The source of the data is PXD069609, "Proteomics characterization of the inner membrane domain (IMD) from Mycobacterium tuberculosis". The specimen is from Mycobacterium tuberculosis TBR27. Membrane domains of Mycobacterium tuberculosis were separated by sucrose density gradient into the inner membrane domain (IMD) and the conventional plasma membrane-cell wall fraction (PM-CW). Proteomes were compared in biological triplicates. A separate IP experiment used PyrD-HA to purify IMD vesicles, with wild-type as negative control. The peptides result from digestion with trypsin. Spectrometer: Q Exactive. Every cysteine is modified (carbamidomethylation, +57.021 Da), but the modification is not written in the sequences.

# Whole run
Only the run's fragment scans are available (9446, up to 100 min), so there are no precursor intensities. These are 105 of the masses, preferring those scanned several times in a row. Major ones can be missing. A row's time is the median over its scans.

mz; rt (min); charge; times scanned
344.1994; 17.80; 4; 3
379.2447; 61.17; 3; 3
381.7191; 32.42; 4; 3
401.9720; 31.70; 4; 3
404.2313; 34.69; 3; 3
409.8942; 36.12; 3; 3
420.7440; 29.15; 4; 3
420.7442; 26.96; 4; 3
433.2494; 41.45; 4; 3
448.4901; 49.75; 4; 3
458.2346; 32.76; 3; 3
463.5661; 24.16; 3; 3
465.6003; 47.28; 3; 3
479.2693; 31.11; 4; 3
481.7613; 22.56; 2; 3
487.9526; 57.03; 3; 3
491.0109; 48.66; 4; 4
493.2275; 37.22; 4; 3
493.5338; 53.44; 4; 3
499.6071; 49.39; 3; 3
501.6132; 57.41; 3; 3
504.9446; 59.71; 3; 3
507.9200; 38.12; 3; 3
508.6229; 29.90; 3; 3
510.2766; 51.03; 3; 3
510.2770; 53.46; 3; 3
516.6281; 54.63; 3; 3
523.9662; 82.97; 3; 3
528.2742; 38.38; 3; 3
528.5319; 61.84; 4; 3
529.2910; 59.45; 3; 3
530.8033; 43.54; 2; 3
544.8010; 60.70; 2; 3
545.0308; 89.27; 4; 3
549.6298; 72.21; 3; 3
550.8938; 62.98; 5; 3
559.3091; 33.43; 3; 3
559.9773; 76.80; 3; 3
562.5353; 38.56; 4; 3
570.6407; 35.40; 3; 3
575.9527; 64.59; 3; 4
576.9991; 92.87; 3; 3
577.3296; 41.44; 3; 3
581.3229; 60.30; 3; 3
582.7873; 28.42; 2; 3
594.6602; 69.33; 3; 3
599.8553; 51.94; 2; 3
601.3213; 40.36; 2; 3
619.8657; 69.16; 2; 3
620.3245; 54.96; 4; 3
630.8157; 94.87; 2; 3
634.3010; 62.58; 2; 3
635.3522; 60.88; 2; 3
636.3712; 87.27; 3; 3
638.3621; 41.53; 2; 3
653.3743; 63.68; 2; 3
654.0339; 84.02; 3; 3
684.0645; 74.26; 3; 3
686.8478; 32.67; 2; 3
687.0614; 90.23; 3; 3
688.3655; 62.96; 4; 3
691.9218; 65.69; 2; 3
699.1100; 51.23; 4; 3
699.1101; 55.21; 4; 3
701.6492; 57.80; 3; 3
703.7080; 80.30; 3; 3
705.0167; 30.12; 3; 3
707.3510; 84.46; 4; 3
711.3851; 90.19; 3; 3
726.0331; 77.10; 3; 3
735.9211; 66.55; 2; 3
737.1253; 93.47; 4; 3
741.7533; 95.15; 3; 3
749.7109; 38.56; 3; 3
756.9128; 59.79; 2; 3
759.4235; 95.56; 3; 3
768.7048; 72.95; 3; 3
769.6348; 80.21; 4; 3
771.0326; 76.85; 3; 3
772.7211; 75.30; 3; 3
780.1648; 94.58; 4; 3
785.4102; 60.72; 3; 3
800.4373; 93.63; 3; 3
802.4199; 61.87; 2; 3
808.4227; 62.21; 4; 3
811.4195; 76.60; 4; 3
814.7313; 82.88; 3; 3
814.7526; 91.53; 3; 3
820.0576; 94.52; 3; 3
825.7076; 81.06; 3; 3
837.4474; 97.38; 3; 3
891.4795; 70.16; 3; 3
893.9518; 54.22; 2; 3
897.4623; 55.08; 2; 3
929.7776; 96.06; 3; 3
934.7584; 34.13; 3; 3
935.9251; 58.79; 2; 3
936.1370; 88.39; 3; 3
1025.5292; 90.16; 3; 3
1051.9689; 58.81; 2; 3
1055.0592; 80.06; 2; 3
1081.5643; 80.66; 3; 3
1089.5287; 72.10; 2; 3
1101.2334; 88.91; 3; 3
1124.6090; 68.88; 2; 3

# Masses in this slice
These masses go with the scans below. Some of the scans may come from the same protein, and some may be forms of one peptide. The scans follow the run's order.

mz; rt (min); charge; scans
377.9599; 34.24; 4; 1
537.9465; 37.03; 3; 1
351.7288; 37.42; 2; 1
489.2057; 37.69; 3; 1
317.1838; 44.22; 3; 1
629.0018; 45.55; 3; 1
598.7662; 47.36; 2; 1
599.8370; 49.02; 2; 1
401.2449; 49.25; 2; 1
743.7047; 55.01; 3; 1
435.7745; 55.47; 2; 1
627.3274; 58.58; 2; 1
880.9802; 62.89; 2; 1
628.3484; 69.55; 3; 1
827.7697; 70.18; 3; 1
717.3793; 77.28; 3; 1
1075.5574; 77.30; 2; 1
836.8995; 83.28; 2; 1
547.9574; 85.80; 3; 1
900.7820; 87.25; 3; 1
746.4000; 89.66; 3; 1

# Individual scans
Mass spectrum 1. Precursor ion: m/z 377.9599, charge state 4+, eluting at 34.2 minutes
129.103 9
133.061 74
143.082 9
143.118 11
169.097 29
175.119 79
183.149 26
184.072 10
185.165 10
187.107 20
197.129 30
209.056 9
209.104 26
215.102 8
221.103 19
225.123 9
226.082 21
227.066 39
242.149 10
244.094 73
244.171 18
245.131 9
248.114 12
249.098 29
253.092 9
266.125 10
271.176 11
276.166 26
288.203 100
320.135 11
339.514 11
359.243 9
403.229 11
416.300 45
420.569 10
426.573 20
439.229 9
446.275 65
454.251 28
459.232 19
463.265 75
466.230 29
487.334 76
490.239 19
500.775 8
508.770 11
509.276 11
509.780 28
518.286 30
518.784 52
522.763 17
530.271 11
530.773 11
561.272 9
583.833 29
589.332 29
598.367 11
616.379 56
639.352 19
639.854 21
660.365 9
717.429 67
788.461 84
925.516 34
Proposed peptide: VDQLQHATEALRK [99%]
Fragment matches: y1-H2O 129.103; a2 187.107; b2 215.102; y4++ 244.171; y3 416.300; y8-H2O++ 454.251; y8++ 463.265; y4 487.334; y9-H2O++ 518.286; y9-NH3++ 518.784; y10++ 583.833; y5-H2O 598.367; y5 616.379; y11-NH3++ 639.352; y11-NH3++ iso1 639.854; y6 717.429; y7 788.461; y8 925.516

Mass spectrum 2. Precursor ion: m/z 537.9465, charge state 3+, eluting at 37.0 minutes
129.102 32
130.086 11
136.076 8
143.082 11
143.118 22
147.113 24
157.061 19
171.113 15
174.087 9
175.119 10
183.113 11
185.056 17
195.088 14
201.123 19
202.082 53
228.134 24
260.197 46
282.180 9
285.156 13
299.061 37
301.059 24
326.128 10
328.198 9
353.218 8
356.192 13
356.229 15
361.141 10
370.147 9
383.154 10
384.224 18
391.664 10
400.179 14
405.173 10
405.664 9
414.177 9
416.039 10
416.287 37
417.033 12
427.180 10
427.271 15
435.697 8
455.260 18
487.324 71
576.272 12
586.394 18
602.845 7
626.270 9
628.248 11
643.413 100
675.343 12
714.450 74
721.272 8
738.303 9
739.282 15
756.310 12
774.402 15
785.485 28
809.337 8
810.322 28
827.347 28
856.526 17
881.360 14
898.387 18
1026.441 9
Proposed peptide: SNMGHTQAAAGVAGVIK [99%]
Fragment matches: y1-H2O 129.102; y1-NH3 130.086; int(AA) 143.082; int(VA-CO) 143.118; y1 147.113; int(VA) 171.113; a2 174.087; b2-NH3 185.056; int(GH) 195.088; b2 202.082; int(AGV) 228.134; y2 260.197; int(GVAG) 285.156; int(MGH) 326.128; b7-NH3++ 370.147; b8-H2O++ 405.173; b8-NH3++ 405.664; b8++ 414.177; y4 416.287; int(MGHT) 427.180; y5 487.324; y6 586.394; y13-H2O++ 602.845; b6 628.248; y7 643.413; y8 714.450; b7-H2O 738.303; b7-NH3 739.282; b7 756.310; y9 785.485; b8-H2O 809.337; b8-NH3 810.322; b8 827.347; y10 856.526; b9-NH3 881.360; b9 898.387; b11 1026.441

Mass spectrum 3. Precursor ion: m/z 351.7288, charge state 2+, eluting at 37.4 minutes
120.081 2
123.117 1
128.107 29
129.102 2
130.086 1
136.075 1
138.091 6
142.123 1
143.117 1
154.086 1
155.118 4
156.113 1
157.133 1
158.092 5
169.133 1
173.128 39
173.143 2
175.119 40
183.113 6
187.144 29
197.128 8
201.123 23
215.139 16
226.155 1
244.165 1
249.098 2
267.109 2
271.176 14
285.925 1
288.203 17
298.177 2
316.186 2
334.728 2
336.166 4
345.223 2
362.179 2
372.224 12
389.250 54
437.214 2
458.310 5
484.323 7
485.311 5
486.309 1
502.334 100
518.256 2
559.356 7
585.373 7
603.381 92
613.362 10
Proposed peptide: LKVGSAK [55%]
Fragment matches: y1-H2O 129.102; y1-NH3 130.086; y2-NH3 201.123; b5 485.311; b5 iso1 486.309

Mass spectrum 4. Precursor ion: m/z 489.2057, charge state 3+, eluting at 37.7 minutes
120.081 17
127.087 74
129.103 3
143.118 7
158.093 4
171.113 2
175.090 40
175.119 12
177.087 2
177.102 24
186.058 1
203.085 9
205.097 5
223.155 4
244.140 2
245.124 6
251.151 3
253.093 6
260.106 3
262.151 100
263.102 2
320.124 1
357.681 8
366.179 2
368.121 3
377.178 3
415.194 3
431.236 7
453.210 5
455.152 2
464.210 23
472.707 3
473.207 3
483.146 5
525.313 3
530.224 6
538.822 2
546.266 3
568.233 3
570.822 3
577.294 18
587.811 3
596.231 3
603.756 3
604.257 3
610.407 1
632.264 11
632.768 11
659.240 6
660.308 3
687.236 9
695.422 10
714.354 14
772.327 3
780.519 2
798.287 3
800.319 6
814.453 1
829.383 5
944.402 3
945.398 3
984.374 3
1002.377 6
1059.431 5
Proposed peptide: AMGFDDDHISDSR [99%]
Fragment matches: immonium F 120.081; y1-NH3 158.093; a2 175.090; y1 175.119; int(GF-CO) 177.102; b2 203.085; int(GF) 205.097; int(HI-CO) 223.155; y2-H2O 244.140; y2-NH3 245.124; int(HI) 251.151; int(DH) 253.093; b3 260.106; y2 262.151; int(FD) 263.102; int(GFD) 320.124; y6++ 357.681; int(DHI) 366.179; int(DDH) 368.121; y3 377.178; y7++ 415.194; int(DHIS) 453.210; y4 464.210; y8++ 472.707; int(DDDH) 483.146; y9++ 530.224; y5 577.294; y10++ 603.756; y10++ iso1 604.257; y11++ 632.264; y11++ iso1 632.768; y6 714.354; y7 829.383; y8 944.402; y8 iso1 945.398; y9 1059.431
Probably co-isolated: TGRPLIGINDGAGAR (3+), giving y5 431.236; b5 525.313; y6 546.266; y7 660.308; b7 695.422

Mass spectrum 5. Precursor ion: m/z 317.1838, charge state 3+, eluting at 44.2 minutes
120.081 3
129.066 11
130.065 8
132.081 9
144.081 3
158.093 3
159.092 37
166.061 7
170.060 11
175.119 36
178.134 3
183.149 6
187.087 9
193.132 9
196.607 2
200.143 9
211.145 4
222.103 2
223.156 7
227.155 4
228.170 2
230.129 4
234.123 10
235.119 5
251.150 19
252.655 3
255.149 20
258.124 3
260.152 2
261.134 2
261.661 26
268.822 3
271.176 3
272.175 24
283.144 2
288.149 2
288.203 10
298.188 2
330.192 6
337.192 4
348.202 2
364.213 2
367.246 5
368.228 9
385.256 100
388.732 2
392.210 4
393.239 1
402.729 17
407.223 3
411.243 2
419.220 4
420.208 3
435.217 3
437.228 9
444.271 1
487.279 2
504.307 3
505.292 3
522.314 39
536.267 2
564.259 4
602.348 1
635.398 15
Proposed peptide: GAWLHPLR [99%]
Fragment matches: b2 129.066; y1-NH3 158.093; immonium W 159.092; y1 175.119; int(PL-CO) 183.149; y3++ 193.132; int(PL) 211.145; int(LH-CO) 223.156; int(AW-CO) 230.129; int(HP) 235.119; int(LH) 251.150; int(AW) 258.124; y4++ 261.661; y2-NH3 271.176; b5++ 283.144; y2 288.203; int(LHP) 348.202; y3-H2O 367.246; y3-NH3 368.228; y3 385.256; y6-NH3++ 402.729; y6++ 411.243; int(WLH) 437.228; y4-H2O 504.307; y4-NH3 505.292; y4 522.314; y5 635.398

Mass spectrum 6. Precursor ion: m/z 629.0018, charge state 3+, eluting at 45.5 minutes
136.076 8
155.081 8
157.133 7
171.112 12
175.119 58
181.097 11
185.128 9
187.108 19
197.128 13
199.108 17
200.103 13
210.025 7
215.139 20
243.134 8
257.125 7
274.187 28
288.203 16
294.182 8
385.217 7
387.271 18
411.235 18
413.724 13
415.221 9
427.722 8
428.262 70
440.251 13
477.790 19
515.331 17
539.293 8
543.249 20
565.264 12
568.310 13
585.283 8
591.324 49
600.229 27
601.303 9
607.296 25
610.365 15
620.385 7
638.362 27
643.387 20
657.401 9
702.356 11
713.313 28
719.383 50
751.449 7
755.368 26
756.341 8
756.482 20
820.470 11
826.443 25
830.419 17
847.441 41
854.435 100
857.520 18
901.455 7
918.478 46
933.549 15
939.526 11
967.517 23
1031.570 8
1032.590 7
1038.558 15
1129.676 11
Proposed peptide: TDIRDPGVIAQQYPGVR [98%]
Fragment matches: immonium Y 136.076; int(PG) 155.081; int(IA-CO) 157.133; y1 175.119; int(IA) 185.128; int(AQ) 200.103; int(QQ) 257.125; y2 274.187; int(DIR) 385.217; y4-NH3 411.235; b8++ 427.722; y4 428.262; y5 591.324; y6-NH3 702.356; y6 719.383; b7 755.368; y15-NH3++ 826.443; y7-NH3 830.419; y7 847.441; b8 854.435; y8-NH3 901.455; y8 918.478; a9 939.526; b9 967.517; y9 1031.570; y9 iso1 1032.590; b10 1038.558
Probably co-isolated: KPVLYVGGGVIR (2+), giving y2 288.203; y3 387.271; y7 657.401; y8 820.470; y9 933.549; y11 1129.676

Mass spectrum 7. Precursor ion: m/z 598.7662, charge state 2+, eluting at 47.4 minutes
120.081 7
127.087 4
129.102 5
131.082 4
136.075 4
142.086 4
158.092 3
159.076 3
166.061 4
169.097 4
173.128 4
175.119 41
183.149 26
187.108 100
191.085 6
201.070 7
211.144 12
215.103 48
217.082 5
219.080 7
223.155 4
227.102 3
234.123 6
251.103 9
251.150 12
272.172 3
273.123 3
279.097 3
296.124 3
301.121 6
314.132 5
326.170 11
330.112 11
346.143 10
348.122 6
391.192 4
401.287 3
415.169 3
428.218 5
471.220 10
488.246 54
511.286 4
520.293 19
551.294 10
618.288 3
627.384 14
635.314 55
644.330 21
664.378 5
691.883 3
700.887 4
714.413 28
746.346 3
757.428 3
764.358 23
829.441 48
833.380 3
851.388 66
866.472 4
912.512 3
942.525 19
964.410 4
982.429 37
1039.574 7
Proposed peptide: DVMSEFPTDR [99%]
Fragment matches: immonium F 120.081; y1-NH3 158.092; y1 175.119; a2 187.108; int(MS-CO) 191.085; int(MS-H2O) 201.070; b2 215.103; int(SE) 217.082; int(MS) 219.080; y2-NH3 273.123; int(PTD-H2O) 296.124; int(PTD) 314.132; int(MSE-H2O) 330.112; b3 346.143; int(MSE) 348.122; y3 391.192; b4-H2O 415.169; y4-NH3 471.220; y4 488.246; y5-NH3 618.288; y5 635.314; y6-H2O 746.346; y6 764.358; y7-H2O 833.380; y7 851.388; y8-H2O 964.410; y8 982.429

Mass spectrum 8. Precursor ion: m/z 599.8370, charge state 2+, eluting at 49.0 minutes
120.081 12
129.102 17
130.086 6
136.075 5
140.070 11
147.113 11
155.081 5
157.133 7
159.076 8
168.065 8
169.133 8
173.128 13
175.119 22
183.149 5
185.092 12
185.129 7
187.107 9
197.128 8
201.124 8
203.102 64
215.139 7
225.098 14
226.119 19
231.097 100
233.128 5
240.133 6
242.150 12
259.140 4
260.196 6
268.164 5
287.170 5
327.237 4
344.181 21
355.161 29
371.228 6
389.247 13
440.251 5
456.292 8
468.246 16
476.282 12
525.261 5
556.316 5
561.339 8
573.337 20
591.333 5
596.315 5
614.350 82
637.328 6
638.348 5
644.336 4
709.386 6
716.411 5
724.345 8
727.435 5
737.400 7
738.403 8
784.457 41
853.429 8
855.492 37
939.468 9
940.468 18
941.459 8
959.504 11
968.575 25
Proposed peptide: TELAGLPQEIK [99%]
Fragment matches: y1-H2O 129.102; y1-NH3 130.086; y1 147.113; int(LA-CO) 157.133; int(LA) 185.129; a2 203.102; int(PQ) 226.119; b2 231.097; int(LAG) 242.150; y2 260.196; int(GLP) 268.164; b3 344.181; int(PQE) 355.161; y3-H2O 371.228; int(LPQE) 468.246; y9-NH3++ 476.282; y5 614.350; y6 727.435; y7 784.457; y8 855.492; b9 939.468; y9 968.575

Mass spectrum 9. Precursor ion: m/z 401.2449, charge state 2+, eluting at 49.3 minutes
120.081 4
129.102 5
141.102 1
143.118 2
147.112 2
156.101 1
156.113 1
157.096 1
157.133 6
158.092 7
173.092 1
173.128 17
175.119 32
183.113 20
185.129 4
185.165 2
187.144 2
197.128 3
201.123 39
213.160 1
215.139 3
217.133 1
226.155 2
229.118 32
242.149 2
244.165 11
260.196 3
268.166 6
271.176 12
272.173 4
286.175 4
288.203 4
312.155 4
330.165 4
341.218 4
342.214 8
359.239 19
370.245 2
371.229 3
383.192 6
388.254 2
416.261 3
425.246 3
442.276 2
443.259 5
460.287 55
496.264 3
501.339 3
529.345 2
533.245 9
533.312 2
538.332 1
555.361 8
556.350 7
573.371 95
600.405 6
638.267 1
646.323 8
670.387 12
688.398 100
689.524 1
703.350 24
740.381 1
Proposed peptide: IDLTALR [99%]
Fragment matches: int(AL-CO) 157.133; y1-NH3 158.092; int(TA) 173.092; y1 175.119; int(AL) 185.129; int(LT-CO) 187.144; int(LT-H2O) 197.128; a2 201.123; int(LT) 215.139; b2 229.118; int(LTA-H2O) 268.166; y2-NH3 271.176; int(LTA) 286.175; y2 288.203; int(DLT-H2O) 312.155; int(DLT) 330.165; y3 359.239; y4-H2O 442.276; y4 460.287; y5-H2O 555.361; y5-NH3 556.350; y5 573.371; y6-H2O 670.387; y6 688.398

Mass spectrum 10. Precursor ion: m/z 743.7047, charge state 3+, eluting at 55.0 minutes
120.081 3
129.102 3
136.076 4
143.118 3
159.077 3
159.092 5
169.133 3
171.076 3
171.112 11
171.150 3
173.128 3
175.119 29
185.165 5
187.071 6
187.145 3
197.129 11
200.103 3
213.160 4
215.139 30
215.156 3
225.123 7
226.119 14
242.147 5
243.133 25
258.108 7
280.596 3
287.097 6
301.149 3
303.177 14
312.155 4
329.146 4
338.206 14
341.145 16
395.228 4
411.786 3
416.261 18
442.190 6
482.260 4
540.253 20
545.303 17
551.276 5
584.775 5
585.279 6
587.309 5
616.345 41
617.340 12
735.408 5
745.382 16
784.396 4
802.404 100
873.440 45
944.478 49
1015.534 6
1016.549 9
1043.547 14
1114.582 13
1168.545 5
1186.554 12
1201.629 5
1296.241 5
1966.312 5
Proposed peptide: ELLGSSPQDTSAVAAGEAELQR [99%]
Fragment matches: int(LG-CO) 143.118; int(SA) 159.077; int(LG) 171.112; y1 175.119; int(GE) 187.071; int(AAG) 200.103; a2 215.139; b2-H2O 225.123; int(PQ) 226.119; int(LQ) 242.147; b2 243.133; int(AGE) 258.108; y2 303.177; int(GSSP) 329.146; b3-H2O 338.206; int(PQD) 341.145; b4-H2O 395.228; y3 416.261; int(PQDT) 442.190; b5-H2O 482.260; y4 545.303; y5 616.345; y5 iso1 617.340; y6 745.382; y7-H2O 784.396; y7 802.404; y8 873.440; y9 944.478; y10 1043.547; y11 1114.582; b12-H2O 1168.545; b12 1186.554

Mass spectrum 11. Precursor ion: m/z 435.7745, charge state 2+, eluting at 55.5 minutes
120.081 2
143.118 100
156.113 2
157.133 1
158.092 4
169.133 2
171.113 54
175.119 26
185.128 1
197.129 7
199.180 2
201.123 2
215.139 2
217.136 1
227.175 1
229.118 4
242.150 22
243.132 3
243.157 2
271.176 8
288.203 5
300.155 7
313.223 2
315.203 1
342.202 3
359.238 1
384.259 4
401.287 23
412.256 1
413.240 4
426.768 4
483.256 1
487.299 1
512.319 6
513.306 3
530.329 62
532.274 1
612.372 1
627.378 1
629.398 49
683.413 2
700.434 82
Proposed peptide: GLAVELLR [99%]
Fragment matches: a2 143.118; int(LA-CO) 157.133; y1-NH3 158.092; b2 171.113; y1 175.119; int(LA) 185.128; int(LL-CO) 199.180; int(VE-CO) 201.123; int(EL-CO) 215.139; int(LL) 227.175; int(VE) 229.118; b3 242.150; int(EL) 243.132; b3 iso1 243.157; y2-NH3 271.176; y2 288.203; int(AVE) 300.155; y5++ 315.203; int(VEL) 342.202; y3-NH3 384.259; y3 401.287; int(LAVE) 413.240; prec-H2O++ 426.768; y4-H2O 512.319; y4-NH3 513.306; y4 530.329; y5-NH3 612.372; y5 629.398; y6-NH3 683.413; y6 700.434

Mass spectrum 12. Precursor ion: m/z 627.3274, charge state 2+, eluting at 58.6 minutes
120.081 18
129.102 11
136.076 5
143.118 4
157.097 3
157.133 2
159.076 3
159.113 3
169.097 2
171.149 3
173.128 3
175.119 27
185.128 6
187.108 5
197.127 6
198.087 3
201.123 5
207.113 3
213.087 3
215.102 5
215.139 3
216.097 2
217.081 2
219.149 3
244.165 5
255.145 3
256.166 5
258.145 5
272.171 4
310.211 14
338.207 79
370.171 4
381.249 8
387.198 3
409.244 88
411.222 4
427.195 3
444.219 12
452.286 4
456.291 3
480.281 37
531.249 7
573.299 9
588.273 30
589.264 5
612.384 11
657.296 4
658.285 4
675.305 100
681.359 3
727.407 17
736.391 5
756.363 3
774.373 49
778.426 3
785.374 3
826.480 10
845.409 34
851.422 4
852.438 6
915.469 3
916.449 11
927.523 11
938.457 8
Proposed peptide: [Gln->pyro-Glu]-QLLAAVSGSGPDR [99%]
Fragment matches: int(LA-CO) 157.133; int(VS-CO) 159.113; int(VS-H2O) 169.097; y1 175.119; int(LA) 185.128; int(VS) 187.108; a2 197.127; b2-H2O 207.113; int(PD) 213.087; int(LAA) 256.166; int(AVS) 258.145; a3 310.211; b3 338.207; y3-NH3 370.171; a4 381.249; y3 387.198; b4 409.244; y4-NH3 427.195; y4 444.219; a5 452.286; b5 480.281; y5 531.249; y6 588.273; y7-H2O 657.296; y7 675.305; y8-H2O 756.363; y8 774.373; y9 845.409; y10 916.449

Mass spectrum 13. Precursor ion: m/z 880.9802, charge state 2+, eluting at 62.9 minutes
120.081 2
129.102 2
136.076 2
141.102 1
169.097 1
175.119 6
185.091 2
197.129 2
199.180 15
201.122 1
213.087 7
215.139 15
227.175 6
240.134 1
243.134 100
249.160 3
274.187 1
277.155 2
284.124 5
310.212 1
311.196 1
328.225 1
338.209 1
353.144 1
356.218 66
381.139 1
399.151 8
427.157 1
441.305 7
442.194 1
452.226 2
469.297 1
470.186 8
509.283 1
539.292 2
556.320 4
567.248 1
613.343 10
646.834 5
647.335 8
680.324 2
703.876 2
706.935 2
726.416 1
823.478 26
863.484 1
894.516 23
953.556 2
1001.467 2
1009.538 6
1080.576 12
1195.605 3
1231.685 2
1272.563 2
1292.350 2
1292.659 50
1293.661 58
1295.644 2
Proposed peptide: LELIPDADAPLGPGQVR [99%]
Fragment matches: int(AP-CO) 141.102; int(AP) 169.097; y1 175.119; int(PD-CO) 185.091; int(LI-CO) 199.180; int(PD) 213.087; a2 215.139; int(LI) 227.175; b2 243.134; y2 274.187; int(PDA) 284.124; a3 328.225; b3-H2O 338.209; b3 356.218; int(PDAD) 399.151; a4 441.305; b4 469.297; int(PDADA) 470.186; y5-NH3 539.292; y5 556.320; int(PDADAP) 567.248; y6 613.343; y13++ 646.834; y8 823.478; y9 894.516; y10 1009.538; y11 1080.576; y12 1195.605; y13 1292.659; y13 iso1 1293.661

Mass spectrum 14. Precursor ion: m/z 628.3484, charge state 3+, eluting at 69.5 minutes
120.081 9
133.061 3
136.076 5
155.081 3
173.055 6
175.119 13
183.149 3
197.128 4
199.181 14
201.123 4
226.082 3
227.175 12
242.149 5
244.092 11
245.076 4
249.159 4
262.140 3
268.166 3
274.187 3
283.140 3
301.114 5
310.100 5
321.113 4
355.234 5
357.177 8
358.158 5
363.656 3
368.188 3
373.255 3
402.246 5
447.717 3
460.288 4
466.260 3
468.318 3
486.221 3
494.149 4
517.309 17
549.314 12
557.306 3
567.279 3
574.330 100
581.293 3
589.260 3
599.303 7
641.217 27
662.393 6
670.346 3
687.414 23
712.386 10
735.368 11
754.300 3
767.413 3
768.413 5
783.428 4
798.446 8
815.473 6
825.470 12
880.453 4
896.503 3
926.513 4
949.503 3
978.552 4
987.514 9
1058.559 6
Proposed peptide: LLAGLDELAGDQLGGSVVR [99%]
Fragment matches: int(GD) 173.055; y1 175.119; a2 199.181; b2 227.175; int(QL) 242.149; int(DQ) 244.092; int(DE) 245.076; y2 274.187; int(GDQ) 301.114; b4 355.234; int(DQL) 357.177; int(LDE) 358.158; y3 373.255; y4 460.288; b5 468.318; y5 517.309; y6-NH3 557.306; y6 574.330; y7 687.414; b7 712.386; y8-NH3 798.446; y8 815.473; b8 825.470; b9 896.503; y10 987.514; y11 1058.559

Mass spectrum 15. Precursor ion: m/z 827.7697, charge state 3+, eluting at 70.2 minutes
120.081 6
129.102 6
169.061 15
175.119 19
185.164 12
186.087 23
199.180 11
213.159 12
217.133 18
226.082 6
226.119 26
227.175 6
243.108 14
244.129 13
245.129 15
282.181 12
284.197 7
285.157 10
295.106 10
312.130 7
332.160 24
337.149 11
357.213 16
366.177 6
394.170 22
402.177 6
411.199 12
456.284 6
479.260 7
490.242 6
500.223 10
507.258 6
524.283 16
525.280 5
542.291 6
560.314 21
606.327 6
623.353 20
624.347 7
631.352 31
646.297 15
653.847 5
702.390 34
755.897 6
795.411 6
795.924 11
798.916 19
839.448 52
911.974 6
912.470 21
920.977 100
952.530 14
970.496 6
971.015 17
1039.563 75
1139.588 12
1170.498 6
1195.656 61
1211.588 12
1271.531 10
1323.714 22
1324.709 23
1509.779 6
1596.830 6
Proposed peptide: GQGSVLVPFSWQGVSLHAAGASAVR [99%]
Fragment matches: immonium F 120.081; b2-NH3 169.061; y1 175.119; int(VL-CO) 185.164; b2 186.087; int(VL) 213.159; int(PF-CO) 217.133; b3-NH3 226.082; int(GSV-H2O) 226.119; b3 243.108; int(GSV) 244.129; int(PF) 245.129; int(QGV) 285.157; b4-H2O 312.130; int(PFS) 332.160; int(GSVL) 357.213; int(SWQ) 402.177; b5-H2O 411.199; b6-H2O 524.283; b6-H2O iso1 525.280; b6 542.291; y6 560.314; b7-H2O 623.353; b7-H2O iso1 624.347; y7 631.352; int(PFSWQ) 646.297; y14-NH3++ 653.847; y8 702.390; y16++ 798.916; y9 839.448; y18-H2O++ 911.974; y18-NH3++ 912.470; y18++ 920.977; y10 952.530; y11 1039.563; y13 1195.656; y14 1323.714; y14 iso1 1324.709; y15 1509.779; y16 1596.830

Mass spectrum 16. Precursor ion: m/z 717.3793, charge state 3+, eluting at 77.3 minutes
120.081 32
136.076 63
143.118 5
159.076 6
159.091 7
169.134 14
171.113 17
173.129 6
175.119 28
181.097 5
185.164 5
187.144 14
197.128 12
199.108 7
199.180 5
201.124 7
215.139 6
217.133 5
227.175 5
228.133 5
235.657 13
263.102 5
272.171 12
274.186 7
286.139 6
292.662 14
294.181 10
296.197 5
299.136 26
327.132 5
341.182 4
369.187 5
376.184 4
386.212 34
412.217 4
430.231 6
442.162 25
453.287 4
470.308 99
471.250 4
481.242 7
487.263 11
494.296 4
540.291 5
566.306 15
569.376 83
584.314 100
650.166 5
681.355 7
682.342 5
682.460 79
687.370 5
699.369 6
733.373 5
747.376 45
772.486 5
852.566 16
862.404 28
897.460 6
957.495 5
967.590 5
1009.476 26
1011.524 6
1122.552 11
Proposed peptide: SATGLSLSPTLIFDYPTPNR [90%]
Fragment matches: immonium F 120.081; immonium Y 136.076; int(GL-CO) 143.118; b2 159.076; int(GL) 171.113; int(LS-CO) 173.129; y1 175.119; int(PT-H2O) 181.097; int(TL-CO) 187.144; int(TL-H2O) 197.128; int(PT) 199.108; int(LI-CO) 199.180; int(LS) 201.124; int(TL) 215.139; int(LI) 227.175; int(FD) 263.102; int(SPT) 286.139; y5++ 292.662; b4-H2O 299.136; y3-NH3 369.187; int(IFD) 376.184; y3 386.212; b5-H2O 412.217; b5 430.231; y4 487.263; y5-H2O 566.306; y5 584.314; int(PTLIFD) 687.370; b8-H2O 699.369; y6 747.376; y7 862.404; b10-H2O 897.460; y8 1009.476; y9 1122.552

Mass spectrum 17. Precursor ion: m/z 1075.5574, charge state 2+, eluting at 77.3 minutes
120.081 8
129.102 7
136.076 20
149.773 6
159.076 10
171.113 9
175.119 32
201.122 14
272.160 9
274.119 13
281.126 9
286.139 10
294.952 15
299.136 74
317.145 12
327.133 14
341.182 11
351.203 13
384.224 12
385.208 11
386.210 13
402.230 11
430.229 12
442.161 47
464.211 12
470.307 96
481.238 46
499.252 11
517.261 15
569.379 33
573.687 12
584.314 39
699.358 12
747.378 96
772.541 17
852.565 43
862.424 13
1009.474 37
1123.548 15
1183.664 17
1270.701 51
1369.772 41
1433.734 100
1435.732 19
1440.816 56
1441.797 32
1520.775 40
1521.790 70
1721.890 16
Same neutral mass as scan 16, in a different charge state and at about the same time. Shared peaks include that scan's b2, b5, y1, y3, y5, y6 and y8.
Proposed peptide: SATGLSLSPTLIFDYPTPNR [99%]
Fragment matches: immonium F 120.081; immonium Y 136.076; b2 159.076; int(GL) 171.113; y1 175.119; int(LS) 201.122; int(TGL) 272.160; int(SPT) 286.139; b4-H2O 299.136; b4 317.145; int(SLSP) 385.208; y3 386.210; a5 402.230; b5 430.229; b6-H2O 499.252; b6 517.261; y5 584.314; y6 747.378; y8 1009.474; b13-H2O 1270.701; y12 1433.734; y13 1520.775; y13 iso1 1521.790

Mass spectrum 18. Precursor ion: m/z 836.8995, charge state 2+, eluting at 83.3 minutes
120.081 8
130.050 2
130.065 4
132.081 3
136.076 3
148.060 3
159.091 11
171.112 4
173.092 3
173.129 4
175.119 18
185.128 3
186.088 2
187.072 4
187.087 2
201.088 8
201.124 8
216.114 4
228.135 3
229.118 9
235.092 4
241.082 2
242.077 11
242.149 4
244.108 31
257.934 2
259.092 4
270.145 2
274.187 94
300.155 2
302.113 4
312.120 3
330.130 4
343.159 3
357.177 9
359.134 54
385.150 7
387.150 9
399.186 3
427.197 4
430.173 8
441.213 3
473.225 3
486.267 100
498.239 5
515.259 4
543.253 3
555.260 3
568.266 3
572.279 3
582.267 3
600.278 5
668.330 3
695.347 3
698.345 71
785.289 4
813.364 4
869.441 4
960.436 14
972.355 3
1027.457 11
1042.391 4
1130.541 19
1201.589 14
Proposed peptide: GWDLAGLFDPDPDVR [99%]
Fragment matches: immonium F 120.081; immonium W 159.091; int(GL) 171.112; y1 175.119; int(LA) 185.128; int(DL-CO) 201.124; a2 216.114; int(DL) 229.118; int(LAG) 242.149; b2 244.108; y2 274.187; int(DLA) 300.155; int(WD) 302.113; int(DLAG) 357.177; b3 359.134; y4 486.267; a5 515.259; b5 543.253; a6 572.279; b6-H2O 582.267; b6 600.278; b7-H2O 695.347; y6 698.345; y7 813.364; y8 960.436; y10 1130.541; y11 1201.589

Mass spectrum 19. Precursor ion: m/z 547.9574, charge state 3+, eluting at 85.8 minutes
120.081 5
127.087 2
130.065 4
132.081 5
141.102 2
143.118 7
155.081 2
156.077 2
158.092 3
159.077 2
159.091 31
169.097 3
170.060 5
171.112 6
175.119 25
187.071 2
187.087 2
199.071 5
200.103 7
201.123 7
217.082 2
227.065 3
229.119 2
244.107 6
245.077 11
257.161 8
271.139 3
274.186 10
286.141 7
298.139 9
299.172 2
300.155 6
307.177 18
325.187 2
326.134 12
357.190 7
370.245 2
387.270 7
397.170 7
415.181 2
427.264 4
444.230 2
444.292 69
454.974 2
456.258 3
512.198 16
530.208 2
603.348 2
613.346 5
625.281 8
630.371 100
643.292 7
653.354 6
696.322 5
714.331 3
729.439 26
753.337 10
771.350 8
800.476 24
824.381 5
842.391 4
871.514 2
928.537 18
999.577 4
Proposed peptide: EDVADLAGAAVWGLVR [99%]
Fragment matches: int(VA-CO) 143.118; y1-NH3 158.092; int(AD-CO) 159.077; immonium W 159.091; int(VA) 171.112; y1 175.119; int(AD) 187.071; int(AGA) 200.103; int(DL-CO) 201.123; a2 217.082; b2-H2O 227.065; int(DL) 229.119; int(WG) 244.107; b2 245.077; y2-NH3 257.161; int(AGAA) 271.139; y2 274.186; int(DVA) 286.141; int(GAAV) 299.172; int(ADL) 300.155; y5-NH3++ 307.177; b3-H2O 326.134; int(AVW) 357.190; y3-NH3 370.245; y3 387.270; b4-H2O 397.170; b4 415.181; y4-NH3 427.264; y4 444.292; y9-NH3++ 456.258; b5-H2O 512.198; b5 530.208; y5-NH3 613.346; b6-H2O 625.281; y5 630.371; b6 643.292; b7-H2O 696.322; b7 714.331; y6 729.439; b8-H2O 753.337; b8 771.350; y7 800.476; b9-H2O 824.381; b9 842.391; y8 871.514; y9 928.537; y10 999.577

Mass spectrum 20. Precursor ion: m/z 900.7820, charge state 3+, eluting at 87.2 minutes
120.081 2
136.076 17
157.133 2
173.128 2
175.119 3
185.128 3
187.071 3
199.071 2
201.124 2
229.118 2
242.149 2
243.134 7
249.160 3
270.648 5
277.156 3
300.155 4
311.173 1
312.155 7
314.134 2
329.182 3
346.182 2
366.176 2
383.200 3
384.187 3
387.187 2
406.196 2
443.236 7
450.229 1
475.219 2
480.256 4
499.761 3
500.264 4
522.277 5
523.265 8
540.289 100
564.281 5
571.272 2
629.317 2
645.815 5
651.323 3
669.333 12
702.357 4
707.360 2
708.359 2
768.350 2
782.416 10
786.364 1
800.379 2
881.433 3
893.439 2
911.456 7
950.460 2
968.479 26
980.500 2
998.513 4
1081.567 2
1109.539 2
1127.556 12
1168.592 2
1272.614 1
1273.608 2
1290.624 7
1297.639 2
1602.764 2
Proposed peptide: IAGSPDTSAVVEYLESLGELEPPGNR [99%]
Fragment matches: immonium Y 136.076; a2 157.133; int(SL-CO) 173.128; y1 175.119; b2 185.128; int(GE) 187.071; int(SL) 201.124; int(VE) 229.118; b3 242.149; int(LE) 243.134; int(YL-CO) 249.160; y5++ 270.648; int(YL) 277.156; int(LGE) 300.155; b4-H2O 311.173; int(PDT) 314.134; b4 329.182; y3 346.182; int(PPGN) 366.176; y7-NH3++ 383.200; int(ESLG) 387.187; int(EYL) 406.196; y4 443.236; y5 540.289; int(PDTSAV) 571.272; y6-H2O 651.323; y6 669.333; y7 782.416; b9 800.379; b10-H2O 881.433; y8-H2O 893.439; y8 911.456; y9-H2O 950.460; y9 968.479; b11-H2O 980.500; b11 998.513; y10 1081.567; b12-H2O 1109.539; b12 1127.556; y11 1168.592; b13-H2O 1272.614; b13-H2O iso1 1273.608; b13 1290.624; y12 1297.639

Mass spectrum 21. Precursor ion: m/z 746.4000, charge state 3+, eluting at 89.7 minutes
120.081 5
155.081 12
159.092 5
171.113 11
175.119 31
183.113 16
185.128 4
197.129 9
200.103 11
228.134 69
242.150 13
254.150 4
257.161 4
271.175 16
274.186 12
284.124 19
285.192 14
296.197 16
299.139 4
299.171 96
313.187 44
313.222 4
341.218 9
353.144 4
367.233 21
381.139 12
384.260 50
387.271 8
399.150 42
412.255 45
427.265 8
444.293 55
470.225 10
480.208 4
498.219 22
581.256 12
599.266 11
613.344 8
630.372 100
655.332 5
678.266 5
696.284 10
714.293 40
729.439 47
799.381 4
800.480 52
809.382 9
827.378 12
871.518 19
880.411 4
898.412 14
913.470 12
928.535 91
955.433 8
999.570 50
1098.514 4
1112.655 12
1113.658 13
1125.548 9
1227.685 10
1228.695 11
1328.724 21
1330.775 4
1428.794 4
Proposed peptide: GAVALPGEDVTDLAGAAVWGLVR [99%]
Fragment matches: int(PG) 155.081; immonium W 159.092; int(AV) 171.113; y1 175.119; int(AL) 185.128; int(AGA) 200.103; b3 228.134; int(AVA) 242.150; y2-NH3 257.161; a4 271.175; y2 274.186; int(PGE) 284.124; b4 299.171; int(LAGA) 313.187; a5 384.260; y3 387.271; int(PGED) 399.150; b5 412.255; y4-NH3 427.265; y4 444.293; int(PGEDV) 498.219; int(PGEDVT) 599.266; y5-NH3 613.344; y5 630.372; y6 729.439; y7 800.480; y8 871.518; y18++ 913.470; y9 928.535; y10 999.570; y11 1112.655; y11 iso1 1113.658; b12 1125.548; y12 1227.685; y12 iso1 1228.695; y13 1328.724

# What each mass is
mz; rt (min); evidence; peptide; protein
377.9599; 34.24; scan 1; VDQLQHATEALRK; pks12
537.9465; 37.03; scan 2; SNMGHTQAAAGVAGVIK; pks12 (or a close relative)
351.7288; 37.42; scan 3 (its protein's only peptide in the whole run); LKVGSAK (uncertain); Rv1526c, if the peptide is right (rests on one peptide)
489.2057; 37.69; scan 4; AMGFDDDHISDSR; pks12
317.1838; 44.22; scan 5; GAWLHPLR; nusA
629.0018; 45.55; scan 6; TDIRDPGVIAQQYPGVR; pks12
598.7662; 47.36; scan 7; DVMSEFPTDR; pks12
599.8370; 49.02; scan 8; TELAGLPQEIK; pks12
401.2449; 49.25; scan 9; IDLTALR; pks12
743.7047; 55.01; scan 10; ELLGSSPQDTSAVAAGEAELQR; pks12
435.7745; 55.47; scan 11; GLAVELLR; nusA
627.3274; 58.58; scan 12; [Gln->pyro-Glu]-QLLAAVSGSGPDR; pks12
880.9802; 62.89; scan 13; LELIPDADAPLGPGQVR; pks12
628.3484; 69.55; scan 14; LLAGLDELAGDQLGGSVVR; pks12
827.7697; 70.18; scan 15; GQGSVLVPFSWQGVSLHAAGASAVR; pks12
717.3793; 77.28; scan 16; SATGLSLSPTLIFDYPTPNR; pks12
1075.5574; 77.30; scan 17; SATGLSLSPTLIFDYPTPNR; pks12
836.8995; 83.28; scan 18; GWDLAGLFDPDPDVR; pks12
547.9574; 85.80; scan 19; EDVADLAGAAVWGLVR; pks12
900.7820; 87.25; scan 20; IAGSPDTSAVVEYLESLGELEPPGNR; nusA
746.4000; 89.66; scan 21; GAVALPGEDVTDLAGAAVWGLVR; pks12

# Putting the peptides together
- Scans 1, 2, 4, 6, 7, 8, 9, 10, 12, 13, 14, 15, 16, 17, 18, 19 and 21: 16 peptides of Mycoketide-CoA synthase (pks12, I6XD69). These scans cover residues 2-14, 65-89, 375-391, 531-549, 1193-1205, 1278-1293, 1534-1546, 1594-1610, 1908-1914, 2010-2029, 2036-2046, 3151-3175, 3300-3322, 3402-3418 and 4069-4090 of its 4151 residues. 1 of the peptides could also come from a close relative.
- Scans 5, 11 and 20: 3 peptides of Transcription termination/antitermination protein NusA (nusA, A0A2I7WAU9). These scans cover residues 401-408, 433-440 and 458-483 of its 489 residues.